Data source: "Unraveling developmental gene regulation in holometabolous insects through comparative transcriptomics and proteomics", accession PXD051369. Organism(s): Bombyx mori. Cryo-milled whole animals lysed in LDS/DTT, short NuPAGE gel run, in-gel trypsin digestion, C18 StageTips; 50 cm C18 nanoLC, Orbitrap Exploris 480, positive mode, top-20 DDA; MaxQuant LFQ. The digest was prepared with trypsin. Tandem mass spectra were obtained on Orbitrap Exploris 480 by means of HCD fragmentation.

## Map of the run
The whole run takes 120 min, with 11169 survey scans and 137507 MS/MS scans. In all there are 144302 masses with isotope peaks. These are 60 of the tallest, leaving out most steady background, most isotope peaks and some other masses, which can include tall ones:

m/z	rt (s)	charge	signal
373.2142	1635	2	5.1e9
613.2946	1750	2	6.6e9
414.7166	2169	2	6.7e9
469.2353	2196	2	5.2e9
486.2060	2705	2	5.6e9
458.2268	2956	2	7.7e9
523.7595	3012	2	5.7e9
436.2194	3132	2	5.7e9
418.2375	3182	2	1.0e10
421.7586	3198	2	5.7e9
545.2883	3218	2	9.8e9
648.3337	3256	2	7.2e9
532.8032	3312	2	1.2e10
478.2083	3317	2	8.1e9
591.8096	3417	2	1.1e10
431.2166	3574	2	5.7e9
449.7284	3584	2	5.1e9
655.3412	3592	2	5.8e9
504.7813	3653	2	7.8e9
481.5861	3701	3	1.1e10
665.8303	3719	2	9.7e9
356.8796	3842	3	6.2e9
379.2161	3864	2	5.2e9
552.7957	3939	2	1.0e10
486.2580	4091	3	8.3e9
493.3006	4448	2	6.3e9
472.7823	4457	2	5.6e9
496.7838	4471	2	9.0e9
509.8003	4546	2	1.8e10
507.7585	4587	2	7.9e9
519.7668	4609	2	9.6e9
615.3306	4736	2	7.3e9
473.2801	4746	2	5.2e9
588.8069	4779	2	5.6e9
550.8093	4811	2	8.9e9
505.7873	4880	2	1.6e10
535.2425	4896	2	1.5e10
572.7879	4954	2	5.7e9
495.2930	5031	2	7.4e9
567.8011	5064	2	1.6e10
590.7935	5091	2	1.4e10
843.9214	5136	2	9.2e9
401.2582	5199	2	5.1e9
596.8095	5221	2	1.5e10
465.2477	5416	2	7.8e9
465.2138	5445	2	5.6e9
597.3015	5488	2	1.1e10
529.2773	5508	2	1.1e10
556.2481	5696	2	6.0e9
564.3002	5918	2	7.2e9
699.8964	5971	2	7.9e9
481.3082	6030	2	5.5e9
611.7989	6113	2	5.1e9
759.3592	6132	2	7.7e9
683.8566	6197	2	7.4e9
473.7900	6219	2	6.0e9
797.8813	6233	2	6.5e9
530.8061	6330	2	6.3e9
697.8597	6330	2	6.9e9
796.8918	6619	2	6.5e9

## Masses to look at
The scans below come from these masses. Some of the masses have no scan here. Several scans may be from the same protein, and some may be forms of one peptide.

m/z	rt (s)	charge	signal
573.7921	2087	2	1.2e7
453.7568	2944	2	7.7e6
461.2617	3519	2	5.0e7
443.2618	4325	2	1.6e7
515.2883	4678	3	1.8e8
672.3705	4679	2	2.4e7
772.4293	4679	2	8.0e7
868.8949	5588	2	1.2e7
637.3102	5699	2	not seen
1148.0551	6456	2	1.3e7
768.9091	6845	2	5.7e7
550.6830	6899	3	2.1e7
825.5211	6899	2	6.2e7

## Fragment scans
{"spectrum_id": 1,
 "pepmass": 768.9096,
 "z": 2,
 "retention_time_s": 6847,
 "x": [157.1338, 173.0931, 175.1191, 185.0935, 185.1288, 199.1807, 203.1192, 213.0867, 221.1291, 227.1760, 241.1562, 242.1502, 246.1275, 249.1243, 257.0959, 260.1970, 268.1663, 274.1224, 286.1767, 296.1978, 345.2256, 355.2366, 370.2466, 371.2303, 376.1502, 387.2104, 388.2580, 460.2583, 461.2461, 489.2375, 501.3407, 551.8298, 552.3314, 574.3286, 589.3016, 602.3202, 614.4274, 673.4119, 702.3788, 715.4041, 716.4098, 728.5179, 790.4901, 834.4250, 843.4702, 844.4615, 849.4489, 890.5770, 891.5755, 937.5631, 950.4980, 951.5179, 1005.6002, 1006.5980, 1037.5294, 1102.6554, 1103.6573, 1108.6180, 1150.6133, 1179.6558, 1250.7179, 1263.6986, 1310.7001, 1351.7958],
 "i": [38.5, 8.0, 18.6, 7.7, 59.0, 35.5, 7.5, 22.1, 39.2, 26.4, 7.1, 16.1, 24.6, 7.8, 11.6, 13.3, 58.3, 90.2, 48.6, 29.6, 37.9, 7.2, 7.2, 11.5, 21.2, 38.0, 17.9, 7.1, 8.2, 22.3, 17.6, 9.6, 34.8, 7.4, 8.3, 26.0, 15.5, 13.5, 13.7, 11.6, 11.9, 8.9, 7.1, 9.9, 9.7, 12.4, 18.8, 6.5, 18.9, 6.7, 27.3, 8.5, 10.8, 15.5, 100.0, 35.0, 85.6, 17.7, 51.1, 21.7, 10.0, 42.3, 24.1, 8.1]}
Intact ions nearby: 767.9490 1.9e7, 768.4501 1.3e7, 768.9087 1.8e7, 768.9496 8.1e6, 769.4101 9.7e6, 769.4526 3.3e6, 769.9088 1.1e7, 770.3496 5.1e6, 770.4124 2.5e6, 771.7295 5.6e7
Shortlist:
#1 LC[+57.0215]LISTFLEDGLR: almost certain
Fragment matches: 175.1191 (y1) | 246.1275 (a2) | 274.1224 (b2) | 345.2256 (y3) | 387.2104 (b3) | 589.3016 (y5) | 702.3788 (y6) | 849.4489 (y7) | 950.4980 (y8) | 1037.5294 (y9) | 1150.6133 (y10) | 1263.6986 (y11)
Apparently also in the isolation window: LATFPDYLLIQLK (2+), giving 185.1288 (b2) | 260.1970 (y2) | 286.1767 (b3) | 388.2580 (y3) | 501.3407 (y4) | 614.4274 (y5) | 890.5770 (y7) | 1005.6002 (y8) | 1102.6554 (y9)

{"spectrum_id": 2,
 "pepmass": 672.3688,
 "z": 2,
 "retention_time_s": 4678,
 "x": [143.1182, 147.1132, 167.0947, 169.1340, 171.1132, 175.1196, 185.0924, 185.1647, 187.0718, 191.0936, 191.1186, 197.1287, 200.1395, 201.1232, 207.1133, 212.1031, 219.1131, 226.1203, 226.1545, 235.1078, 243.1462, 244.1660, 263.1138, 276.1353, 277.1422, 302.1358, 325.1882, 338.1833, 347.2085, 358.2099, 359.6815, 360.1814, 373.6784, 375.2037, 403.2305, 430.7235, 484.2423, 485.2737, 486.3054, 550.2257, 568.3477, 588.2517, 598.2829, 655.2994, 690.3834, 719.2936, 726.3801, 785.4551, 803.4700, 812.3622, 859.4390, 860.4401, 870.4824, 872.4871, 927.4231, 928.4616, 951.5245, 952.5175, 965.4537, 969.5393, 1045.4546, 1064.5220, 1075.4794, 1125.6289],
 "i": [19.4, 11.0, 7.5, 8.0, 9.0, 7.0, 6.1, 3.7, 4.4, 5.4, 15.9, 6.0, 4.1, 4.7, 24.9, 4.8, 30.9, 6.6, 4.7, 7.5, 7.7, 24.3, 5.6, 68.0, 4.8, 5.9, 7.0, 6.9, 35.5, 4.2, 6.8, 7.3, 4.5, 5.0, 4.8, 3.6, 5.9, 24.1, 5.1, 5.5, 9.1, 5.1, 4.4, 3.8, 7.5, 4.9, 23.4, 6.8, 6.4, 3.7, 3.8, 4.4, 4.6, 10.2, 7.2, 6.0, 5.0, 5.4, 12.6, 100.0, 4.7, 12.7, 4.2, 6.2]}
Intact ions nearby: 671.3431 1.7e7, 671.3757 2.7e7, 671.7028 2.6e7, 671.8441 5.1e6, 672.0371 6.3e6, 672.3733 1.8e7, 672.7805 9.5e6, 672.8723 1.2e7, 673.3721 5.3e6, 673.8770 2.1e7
Shortlist:
#1 FAGVPSLGENKPK: almost certain
Fragment matches: 143.1182 (LG-28 internal) | 147.1132 (y1) | 169.1340 (VP-28 internal) | 171.1132 (LG internal) | 185.0924 (PS internal) | 187.0718 (GE internal) | 191.1186 (a2) | 197.1287 (VP internal) | 201.1232 (SL internal) | 219.1131 (b2) | 226.1545 (y2-18) | 243.1462 (NK internal) | 244.1660 (y2) | 276.1353 (b3) | 325.1882 (AGVP internal) | 347.2085 (a4) | 375.2037 (b4) | 484.2423 (PSLGE internal) | 485.2737 (y9^2) | 486.3054 (y4) | 598.2829 (PSLGEN internal) | 785.4551 (y7) | 872.4871 (y8) | 951.5245 (y9-18) | 952.5175 (y9-17) | 969.5393 (y9) | 1125.6289 (y11)

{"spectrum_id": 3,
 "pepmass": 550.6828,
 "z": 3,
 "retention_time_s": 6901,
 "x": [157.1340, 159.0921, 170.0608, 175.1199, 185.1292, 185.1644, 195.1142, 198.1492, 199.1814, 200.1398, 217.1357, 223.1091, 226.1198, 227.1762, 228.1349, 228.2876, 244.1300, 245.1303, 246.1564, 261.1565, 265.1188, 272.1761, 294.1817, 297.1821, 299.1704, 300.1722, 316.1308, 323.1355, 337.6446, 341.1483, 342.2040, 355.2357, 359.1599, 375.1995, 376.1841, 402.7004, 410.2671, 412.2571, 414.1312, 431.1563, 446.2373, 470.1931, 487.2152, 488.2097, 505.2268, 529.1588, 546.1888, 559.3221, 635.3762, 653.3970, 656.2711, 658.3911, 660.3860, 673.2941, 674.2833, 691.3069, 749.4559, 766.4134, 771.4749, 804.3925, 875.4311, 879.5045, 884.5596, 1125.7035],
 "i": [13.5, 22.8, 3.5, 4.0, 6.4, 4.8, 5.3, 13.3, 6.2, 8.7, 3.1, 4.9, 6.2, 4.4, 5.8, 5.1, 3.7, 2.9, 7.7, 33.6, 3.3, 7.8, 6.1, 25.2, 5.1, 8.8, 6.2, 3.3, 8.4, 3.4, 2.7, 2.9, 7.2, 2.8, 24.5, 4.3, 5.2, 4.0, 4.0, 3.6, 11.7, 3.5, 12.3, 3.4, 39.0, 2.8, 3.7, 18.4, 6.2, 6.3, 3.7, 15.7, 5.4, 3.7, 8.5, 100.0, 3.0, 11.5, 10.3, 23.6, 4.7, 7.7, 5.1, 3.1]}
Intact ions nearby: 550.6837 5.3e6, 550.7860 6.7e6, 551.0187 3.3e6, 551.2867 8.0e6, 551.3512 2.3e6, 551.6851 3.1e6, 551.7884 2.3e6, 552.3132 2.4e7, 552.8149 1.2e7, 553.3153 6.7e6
Shortlist:
#1 NLALIGALLLVLAEAR: almost certain
Fragment matches: 175.1199 (y1) | 200.1398 (a2) | 228.1349 (b2) | 246.1564 (y2) | 299.1704 (b3) | 375.1995 (y3) | 412.2571 (b4) | 446.2373 (y4) | 559.3221 (y5) | 653.3970 (b7) | 658.3911 (y6) | 749.4559 (b8-17) | 771.4749 (y7) | 884.5596 (y8) | 1125.7035 (y11)

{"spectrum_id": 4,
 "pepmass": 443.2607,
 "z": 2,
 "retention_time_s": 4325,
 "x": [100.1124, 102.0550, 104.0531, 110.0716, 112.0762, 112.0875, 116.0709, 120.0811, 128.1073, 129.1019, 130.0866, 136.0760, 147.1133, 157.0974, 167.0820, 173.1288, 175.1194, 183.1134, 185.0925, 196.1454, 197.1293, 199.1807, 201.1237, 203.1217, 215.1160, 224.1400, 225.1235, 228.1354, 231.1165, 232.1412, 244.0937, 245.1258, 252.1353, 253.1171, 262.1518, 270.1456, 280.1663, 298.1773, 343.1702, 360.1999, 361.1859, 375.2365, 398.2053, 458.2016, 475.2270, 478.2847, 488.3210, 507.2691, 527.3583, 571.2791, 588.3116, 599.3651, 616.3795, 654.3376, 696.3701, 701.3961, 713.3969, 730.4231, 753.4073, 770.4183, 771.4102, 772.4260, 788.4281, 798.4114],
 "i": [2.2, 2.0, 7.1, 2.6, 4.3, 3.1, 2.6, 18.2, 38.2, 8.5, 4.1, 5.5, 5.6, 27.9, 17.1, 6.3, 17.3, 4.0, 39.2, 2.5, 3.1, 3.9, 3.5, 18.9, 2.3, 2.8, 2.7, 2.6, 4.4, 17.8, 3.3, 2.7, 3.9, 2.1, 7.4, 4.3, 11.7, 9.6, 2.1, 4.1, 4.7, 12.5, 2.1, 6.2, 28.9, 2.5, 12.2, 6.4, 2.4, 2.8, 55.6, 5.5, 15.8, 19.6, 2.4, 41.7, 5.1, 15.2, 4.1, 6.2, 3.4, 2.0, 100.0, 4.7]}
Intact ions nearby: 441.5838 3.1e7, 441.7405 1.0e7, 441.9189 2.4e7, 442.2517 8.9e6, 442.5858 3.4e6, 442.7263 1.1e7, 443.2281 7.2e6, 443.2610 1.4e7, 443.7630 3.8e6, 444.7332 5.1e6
Shortlist: unassigned

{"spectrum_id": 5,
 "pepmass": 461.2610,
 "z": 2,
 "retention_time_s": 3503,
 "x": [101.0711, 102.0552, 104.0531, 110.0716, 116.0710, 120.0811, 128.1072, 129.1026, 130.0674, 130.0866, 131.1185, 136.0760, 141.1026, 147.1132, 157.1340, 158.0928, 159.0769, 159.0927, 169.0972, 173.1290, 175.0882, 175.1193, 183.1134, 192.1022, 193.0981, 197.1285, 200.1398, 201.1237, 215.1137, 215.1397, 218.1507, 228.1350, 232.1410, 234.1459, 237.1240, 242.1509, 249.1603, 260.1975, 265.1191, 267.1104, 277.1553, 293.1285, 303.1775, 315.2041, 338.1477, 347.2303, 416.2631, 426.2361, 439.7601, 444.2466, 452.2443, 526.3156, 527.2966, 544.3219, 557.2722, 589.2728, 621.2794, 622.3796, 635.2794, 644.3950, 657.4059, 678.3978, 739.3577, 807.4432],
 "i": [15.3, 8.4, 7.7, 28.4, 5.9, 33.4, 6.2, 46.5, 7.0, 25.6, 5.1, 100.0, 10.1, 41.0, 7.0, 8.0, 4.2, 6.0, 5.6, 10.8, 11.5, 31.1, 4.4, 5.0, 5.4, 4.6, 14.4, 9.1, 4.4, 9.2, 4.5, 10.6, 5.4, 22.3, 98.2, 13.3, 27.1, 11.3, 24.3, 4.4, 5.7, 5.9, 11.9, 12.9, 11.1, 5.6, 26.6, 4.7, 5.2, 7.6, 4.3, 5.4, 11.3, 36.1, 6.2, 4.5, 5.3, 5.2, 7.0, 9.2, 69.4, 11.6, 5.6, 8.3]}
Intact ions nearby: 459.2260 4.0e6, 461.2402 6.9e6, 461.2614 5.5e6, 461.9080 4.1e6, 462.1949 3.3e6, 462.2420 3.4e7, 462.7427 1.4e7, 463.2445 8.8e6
Shortlist:
#1 TYLQLAGR: almost certain
Fragment matches: 101.0711 (imm(Q)) | 136.0760 (imm(Y)) | 158.0928 (y1-17) | 175.1193 (y1) | 215.1137 (y2-17) | 232.1410 (y2) | 237.1240 (a2) | 242.1509 (LQ internal) | 249.1603 (YL-28 internal) | 265.1191 (b2) | 277.1553 (YL internal) | 303.1775 (y3) | 416.2631 (y4) | 527.2966 (y5-17) | 544.3219 (y5) | 657.4059 (y6)

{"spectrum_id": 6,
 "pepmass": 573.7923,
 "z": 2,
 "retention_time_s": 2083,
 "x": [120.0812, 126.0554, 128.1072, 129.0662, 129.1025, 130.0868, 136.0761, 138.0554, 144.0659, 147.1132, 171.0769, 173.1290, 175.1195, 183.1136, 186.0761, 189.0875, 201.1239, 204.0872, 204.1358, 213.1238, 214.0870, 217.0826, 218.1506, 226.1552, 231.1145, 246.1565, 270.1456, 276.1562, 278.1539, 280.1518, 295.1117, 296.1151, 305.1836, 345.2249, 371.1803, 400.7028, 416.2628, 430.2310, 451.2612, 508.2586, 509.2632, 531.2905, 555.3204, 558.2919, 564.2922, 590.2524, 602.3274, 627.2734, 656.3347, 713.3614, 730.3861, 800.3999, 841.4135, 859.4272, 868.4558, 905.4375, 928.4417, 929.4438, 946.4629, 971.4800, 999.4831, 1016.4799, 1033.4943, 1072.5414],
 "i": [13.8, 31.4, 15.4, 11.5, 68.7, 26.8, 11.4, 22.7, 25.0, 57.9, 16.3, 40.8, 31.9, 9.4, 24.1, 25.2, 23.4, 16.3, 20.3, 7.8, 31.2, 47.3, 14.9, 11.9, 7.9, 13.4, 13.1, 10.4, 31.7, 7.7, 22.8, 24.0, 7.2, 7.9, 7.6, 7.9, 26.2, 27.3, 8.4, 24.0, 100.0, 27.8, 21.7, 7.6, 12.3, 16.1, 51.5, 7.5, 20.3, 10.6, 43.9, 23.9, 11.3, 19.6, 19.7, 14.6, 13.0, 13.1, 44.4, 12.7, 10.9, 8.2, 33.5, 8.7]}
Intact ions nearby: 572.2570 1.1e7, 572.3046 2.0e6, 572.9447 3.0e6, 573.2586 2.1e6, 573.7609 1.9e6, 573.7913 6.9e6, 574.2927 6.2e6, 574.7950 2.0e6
Shortlist:
#1 LSSEQADAVAR: almost certain
Fragment matches: 173.1290 (a2) | 175.1195 (y1) | 183.1136 (b2-18) | 201.1239 (b2) | 246.1565 (y2) | 270.1456 (b3-18) | 345.2249 (y3) | 416.2628 (y4) | 531.2905 (y5) | 602.3274 (y6) | 713.3614 (y7-17) | 730.3861 (y7) | 841.4135 (y8-18) | 859.4272 (y8) | 929.4438 (y9-17) | 946.4629 (y9) | 1033.4943 (y10)

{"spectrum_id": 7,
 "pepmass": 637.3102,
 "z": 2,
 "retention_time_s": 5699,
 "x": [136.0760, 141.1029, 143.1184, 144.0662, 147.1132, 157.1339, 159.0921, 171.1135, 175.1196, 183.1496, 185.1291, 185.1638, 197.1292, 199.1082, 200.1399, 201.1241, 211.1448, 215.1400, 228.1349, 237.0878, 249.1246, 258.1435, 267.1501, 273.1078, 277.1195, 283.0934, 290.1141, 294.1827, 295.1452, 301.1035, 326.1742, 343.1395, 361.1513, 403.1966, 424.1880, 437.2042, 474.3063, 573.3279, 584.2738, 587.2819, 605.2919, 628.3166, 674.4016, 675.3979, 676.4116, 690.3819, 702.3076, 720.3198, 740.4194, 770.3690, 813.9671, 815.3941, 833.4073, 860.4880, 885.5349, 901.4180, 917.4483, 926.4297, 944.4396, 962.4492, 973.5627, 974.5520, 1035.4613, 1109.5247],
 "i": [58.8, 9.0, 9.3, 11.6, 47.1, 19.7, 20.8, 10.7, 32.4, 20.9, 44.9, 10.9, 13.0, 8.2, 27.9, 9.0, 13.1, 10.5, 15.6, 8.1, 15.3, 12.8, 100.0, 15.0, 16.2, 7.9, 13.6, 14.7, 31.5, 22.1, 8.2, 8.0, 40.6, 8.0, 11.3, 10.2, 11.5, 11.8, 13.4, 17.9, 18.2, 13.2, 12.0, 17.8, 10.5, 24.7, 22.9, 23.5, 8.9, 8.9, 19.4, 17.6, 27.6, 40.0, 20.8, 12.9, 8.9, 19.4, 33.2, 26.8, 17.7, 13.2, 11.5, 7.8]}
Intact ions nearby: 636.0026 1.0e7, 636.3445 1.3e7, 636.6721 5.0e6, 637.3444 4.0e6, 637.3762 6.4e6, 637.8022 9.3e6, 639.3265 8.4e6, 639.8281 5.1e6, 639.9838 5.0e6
Shortlist: not identified

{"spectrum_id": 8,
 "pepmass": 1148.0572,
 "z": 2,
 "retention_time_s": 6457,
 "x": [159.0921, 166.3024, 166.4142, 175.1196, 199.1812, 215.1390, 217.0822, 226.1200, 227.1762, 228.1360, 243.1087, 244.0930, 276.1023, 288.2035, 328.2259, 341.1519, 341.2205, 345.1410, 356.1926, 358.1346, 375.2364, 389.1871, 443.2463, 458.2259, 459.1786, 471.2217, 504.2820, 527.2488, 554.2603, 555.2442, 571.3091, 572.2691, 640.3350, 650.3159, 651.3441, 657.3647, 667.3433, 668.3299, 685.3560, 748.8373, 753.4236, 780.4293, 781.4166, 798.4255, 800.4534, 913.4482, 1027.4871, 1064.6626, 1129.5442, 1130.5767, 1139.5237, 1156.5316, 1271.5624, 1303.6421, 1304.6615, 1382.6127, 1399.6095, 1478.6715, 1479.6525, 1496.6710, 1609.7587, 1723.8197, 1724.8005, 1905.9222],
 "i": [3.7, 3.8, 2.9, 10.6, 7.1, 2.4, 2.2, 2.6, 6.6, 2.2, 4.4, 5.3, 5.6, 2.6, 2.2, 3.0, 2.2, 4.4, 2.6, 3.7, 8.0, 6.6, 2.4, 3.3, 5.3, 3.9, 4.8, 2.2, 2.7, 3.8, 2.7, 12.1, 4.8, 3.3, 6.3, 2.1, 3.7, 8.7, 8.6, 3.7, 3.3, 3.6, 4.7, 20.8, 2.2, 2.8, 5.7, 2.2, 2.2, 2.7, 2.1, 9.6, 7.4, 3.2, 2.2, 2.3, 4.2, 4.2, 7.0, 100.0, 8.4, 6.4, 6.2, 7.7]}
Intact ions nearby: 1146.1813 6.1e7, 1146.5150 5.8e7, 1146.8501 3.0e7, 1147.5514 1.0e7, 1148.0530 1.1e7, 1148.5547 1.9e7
Shortlist:
#1 LLTDQNLPQDENDFFESLR selected as M+1: highly likely
Fragment matches: 175.1196 (y1) | 199.1812 (a2) | 215.1390 (LT internal) | 217.0822 (TD internal) | 226.1200 (PQ internal) | 227.1762 (b2) | 228.1360 (NL internal) | 243.1087 (QN internal) | 244.0930 (DQ internal) | 288.2035 (y2) | 328.2259 (b3) | 345.1410 (TDQ internal) | 356.1926 (QNL internal) | 358.1346 (DQN internal) | 375.2364 (y3) | 443.2463 (b4) | 458.2259 (LTDQ internal) | 471.2217 (DQNL internal) | 504.2820 (y4) | 571.3091 (b5) | 651.3441 (y5) | 667.3433 (b6-18) | 668.3299 (b6-17) | 685.3560 (b6) | 748.8373 (y12^2) | 780.4293 (b7-18) | 781.4166 (b7-17) | 798.4255 (b7) | 913.4482 (y7) | 1027.4871 (y8) | 1156.5316 (y9) | 1271.5624 (y10) | 1382.6127 (y11-17) | 1399.6095 (y11) | 1478.6715 (b13-18) | 1479.6525 (b13-17) | 1496.6710 (b13) | 1609.7587 (y13) | 1723.8197 (y14)

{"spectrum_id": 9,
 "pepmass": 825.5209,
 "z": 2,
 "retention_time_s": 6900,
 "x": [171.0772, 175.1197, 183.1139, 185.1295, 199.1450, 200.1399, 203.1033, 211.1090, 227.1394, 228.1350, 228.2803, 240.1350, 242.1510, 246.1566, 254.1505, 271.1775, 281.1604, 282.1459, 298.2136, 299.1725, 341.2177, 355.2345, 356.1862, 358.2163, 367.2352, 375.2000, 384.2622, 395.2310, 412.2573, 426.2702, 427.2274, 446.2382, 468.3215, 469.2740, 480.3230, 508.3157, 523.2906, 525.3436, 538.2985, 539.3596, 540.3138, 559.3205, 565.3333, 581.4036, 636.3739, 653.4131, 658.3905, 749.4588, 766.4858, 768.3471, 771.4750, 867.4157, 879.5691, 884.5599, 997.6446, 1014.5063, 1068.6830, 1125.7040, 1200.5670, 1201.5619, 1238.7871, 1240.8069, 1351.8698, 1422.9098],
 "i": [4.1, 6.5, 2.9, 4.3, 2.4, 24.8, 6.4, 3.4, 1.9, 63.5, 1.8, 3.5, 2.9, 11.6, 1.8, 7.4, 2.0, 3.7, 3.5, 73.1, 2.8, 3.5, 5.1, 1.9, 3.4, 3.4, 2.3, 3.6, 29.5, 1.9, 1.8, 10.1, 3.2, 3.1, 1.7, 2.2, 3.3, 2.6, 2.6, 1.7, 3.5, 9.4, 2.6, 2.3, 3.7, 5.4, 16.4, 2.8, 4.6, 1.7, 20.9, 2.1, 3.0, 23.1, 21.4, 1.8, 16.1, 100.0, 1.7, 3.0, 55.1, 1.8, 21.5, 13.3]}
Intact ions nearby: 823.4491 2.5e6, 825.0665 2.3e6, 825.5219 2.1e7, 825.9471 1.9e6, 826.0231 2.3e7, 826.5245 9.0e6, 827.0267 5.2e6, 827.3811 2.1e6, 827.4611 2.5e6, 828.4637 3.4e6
The same neutral mass as scan 3, at another charge and at about the same time. Shared peaks include scan 3's y2, y3, y4, y5, y6, y7, y8 and y11.
Shortlist:
#1 NLALIGALLLVLAEAR: almost certain
Fragment matches: 175.1197 (y1) | 185.1295 (LA internal) | 200.1399 (a2) | 211.1090 (b2-17) | 228.1350 (b2) | 242.1510 (IGA internal) | 246.1566 (y2) | 271.1775 (a3) | 281.1604 (b3-18) | 282.1459 (b3-17) | 298.2136 (LAL internal) | 299.1725 (b3) | 355.2345 (ALIG internal) | 375.2000 (y3) | 384.2622 (a4) | 395.2310 (b4-17) | 412.2573 (b4) | 446.2382 (y4) | 508.3157 (b5-17) | 525.3436 (b5) | 559.3205 (y5) | 565.3333 (b6-17) | 636.3739 (b7-17) | 658.3905 (y6) | 749.4588 (b8-17) | 766.4858 (b8) | 771.4750 (y7) | 879.5691 (b9) | 884.5599 (y8) | 997.6446 (y9) | 1068.6830 (y10) | 1125.7040 (y11) | 1238.7871 (y12) | 1351.8698 (y13) | 1422.9098 (y14)

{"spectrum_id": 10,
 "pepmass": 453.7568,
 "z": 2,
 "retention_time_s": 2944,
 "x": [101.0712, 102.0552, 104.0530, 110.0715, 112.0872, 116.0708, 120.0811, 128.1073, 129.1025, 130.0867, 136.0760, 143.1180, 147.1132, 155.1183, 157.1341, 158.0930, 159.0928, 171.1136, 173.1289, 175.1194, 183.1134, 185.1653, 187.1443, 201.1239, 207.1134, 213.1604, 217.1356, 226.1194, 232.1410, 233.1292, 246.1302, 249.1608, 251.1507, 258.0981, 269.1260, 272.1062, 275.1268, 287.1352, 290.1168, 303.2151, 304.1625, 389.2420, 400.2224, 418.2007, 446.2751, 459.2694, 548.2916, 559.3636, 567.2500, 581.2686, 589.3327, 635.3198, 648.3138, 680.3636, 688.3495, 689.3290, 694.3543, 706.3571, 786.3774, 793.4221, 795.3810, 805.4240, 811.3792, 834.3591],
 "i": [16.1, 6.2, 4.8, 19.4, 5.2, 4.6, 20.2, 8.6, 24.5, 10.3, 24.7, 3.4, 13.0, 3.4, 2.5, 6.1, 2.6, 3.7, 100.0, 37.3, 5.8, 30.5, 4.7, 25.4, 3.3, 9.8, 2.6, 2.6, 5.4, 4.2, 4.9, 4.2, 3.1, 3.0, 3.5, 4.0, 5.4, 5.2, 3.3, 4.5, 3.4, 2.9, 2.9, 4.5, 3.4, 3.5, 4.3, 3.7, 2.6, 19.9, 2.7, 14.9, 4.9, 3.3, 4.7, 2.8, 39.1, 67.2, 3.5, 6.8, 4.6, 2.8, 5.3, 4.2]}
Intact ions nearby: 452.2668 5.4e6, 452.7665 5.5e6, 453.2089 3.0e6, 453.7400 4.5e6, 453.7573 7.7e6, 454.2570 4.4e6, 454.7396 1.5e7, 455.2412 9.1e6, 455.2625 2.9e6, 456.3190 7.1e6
Shortlist:
#1 LVIYNER: almost certain
Fragment matches: 102.0552 (imm(E)) | 112.0872 (imm(R-17)) | 136.0760 (imm(Y)) | 158.0930 (y1-17) | 175.1194 (y1) | 185.1653 (a2) | 213.1604 (b2) | 287.1352 (y2-17) | 304.1625 (y2) | 581.2686 (y4) | 694.3543 (y5) | 793.4221 (y6)
Apparently also in the isolation window: TVASMIER (2+), giving 201.1239 (b2) | 548.2916 (y4) | 635.3198 (y5) | 706.3571 (y6) | 805.4240 (y7)

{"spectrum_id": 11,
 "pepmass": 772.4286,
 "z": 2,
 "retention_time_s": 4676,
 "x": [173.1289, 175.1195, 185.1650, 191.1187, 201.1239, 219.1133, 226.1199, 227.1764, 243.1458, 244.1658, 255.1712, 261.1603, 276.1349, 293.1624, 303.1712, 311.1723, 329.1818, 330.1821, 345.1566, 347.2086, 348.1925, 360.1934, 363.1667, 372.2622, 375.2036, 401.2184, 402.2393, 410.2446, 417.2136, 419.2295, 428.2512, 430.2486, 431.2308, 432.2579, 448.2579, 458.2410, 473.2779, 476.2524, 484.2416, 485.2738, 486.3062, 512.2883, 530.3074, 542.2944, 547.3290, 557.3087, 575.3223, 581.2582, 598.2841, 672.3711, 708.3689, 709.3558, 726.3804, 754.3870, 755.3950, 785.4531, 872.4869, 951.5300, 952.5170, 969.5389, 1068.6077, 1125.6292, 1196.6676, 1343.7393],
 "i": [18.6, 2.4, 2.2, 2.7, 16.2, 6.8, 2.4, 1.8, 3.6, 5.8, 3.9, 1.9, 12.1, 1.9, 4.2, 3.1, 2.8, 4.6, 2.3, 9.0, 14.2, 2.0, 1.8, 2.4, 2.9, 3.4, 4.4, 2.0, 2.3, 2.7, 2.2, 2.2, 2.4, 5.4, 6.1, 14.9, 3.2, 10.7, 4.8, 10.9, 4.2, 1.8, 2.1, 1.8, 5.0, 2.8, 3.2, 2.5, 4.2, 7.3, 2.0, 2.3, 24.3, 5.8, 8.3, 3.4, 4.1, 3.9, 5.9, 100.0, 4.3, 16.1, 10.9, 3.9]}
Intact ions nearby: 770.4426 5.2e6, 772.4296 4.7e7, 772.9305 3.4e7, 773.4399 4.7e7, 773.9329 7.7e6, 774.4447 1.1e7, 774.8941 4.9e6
Relative to scan 2, the neutral mass is about 200.12 Da heavier. The two peak together, so the shorter may have broken off the longer in the ion source. Recurring here: scan 2's y2, y4, y7, y9, y9^2 and y11. Shifted by that mass: that scan's b2 to 419.2295 (b4 here), b3 to 476.2524 (b5 here), b4 to 575.3223 (b6 here).
Shortlist:
#1 SLFAGVPSLGENKPK: almost certain
Fragment matches: 173.1289 (a2) | 191.1187 (FA-28 internal) | 201.1239 (b2) | 219.1133 (FA internal) | 243.1458 (NK internal) | 244.1658 (y2) | 261.1603 (LF internal) | 276.1349 (FAG internal) | 330.1821 (b3-18) | 348.1925 (b3) | 372.2622 (y3) | 375.2036 (FAGV internal) | 401.2184 (b4-18) | 419.2295 (b4) | 448.2579 (a5) | 458.2410 (b5-18) | 476.2524 (b5) | 484.2416 (PSLGE internal) | 485.2738 (y9^2) | 486.3062 (y4) | 547.3290 (a6) | 557.3087 (b6-18) | 575.3223 (b6) | 598.2841 (PSLGEN internal) | 672.3711 (b7) | 785.4531 (y7) | 872.4869 (b9) | 951.5300 (y9-18) | 952.5170 (y9-17) | 969.5389 (y9) | 1068.6077 (y10) | 1125.6292 (y11) | 1196.6676 (y12) | 1343.7393 (y13)

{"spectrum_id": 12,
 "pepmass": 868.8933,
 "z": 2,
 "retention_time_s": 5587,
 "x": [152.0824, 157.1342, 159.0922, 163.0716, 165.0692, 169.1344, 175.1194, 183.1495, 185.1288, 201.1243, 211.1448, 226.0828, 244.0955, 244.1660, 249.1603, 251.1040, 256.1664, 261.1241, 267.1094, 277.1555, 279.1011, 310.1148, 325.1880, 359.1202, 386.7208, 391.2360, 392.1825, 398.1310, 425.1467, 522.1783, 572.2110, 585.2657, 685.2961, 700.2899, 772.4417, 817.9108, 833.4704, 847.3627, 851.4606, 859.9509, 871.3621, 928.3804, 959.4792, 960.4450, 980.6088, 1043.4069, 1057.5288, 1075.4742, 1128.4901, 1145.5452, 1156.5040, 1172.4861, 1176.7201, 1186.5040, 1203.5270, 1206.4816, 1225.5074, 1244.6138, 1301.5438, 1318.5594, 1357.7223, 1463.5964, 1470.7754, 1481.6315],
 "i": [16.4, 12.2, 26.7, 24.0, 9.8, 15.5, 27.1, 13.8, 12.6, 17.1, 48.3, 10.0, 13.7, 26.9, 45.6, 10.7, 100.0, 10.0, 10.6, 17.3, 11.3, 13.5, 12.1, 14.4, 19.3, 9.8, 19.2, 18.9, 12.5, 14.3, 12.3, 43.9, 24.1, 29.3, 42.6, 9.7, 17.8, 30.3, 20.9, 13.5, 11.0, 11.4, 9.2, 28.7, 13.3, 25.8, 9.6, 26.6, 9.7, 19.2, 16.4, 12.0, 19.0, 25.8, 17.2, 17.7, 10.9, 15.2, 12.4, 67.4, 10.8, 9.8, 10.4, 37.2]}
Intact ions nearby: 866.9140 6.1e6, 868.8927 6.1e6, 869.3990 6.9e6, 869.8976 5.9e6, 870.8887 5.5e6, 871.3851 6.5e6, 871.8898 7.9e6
Shortlist:
#1 AALYDQDLFDHGDLSG: almost certain
Fragment matches: 163.0716 (y2) | 256.1664 (b3) | 310.1148 (DHG internal) | 359.1202 (DQD internal) | 392.1825 (LYD internal) | 585.2657 (y6) | 700.2899 (y7) | 847.3627 (y8) | 960.4450 (y9) | 1075.4742 (y10) | 1186.5040 (y11-17) | 1203.5270 (y11) | 1301.5438 (y12-17) | 1318.5594 (y12) | 1463.5964 (y13-18) | 1481.6315 (y13)

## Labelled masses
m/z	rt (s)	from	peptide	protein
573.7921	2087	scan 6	LSSEQADAVAR	RRM domain-containing protein (A0A8R2M5X4)
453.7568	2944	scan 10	LVIYNER	RRM domain-containing protein (A0A8R2M5X4)
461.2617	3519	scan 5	TYLQLAGR	Surfeit 4-like protein (Q2F649)
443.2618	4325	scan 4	not assigned	-
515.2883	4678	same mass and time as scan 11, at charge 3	SLFAGVPSLGENKPK	Surfeit 4-like protein (Q2F649)
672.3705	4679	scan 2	FAGVPSLGENKPK	Surfeit 4-like protein (Q2F649)
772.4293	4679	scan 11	SLFAGVPSLGENKPK	Surfeit 4-like protein (Q2F649)
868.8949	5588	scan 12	AALYDQDLFDHGDLSG	RRM domain-containing protein (A0A8R2M5X4)
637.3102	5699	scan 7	not assigned	-
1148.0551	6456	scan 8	LLTDQNLPQDENDFFESLR selected as M+1	-
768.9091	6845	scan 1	LC[+57.0215]LISTFLEDGLR	Surfeit 4-like protein (Q2F649)
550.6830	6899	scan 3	NLALIGALLLVLAEAR	Surfeit 4-like protein (Q2F649)
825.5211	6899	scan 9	NLALIGALLLVLAEAR	Surfeit 4-like protein (Q2F649)

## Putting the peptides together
- Scans 1, 2, 3, 5, 9 and 11: 5 peptides of Surfeit 4-like protein (Q2F649). These scans cover residues 32-44, 121-136 and 141-163 of its 270 residues.
- Scans 6, 10 and 12: 3 peptides of RRM domain-containing protein (A0A8R2M5X4). These scans cover residues 72-82, 517-523 and 566-581 of its 581 residues.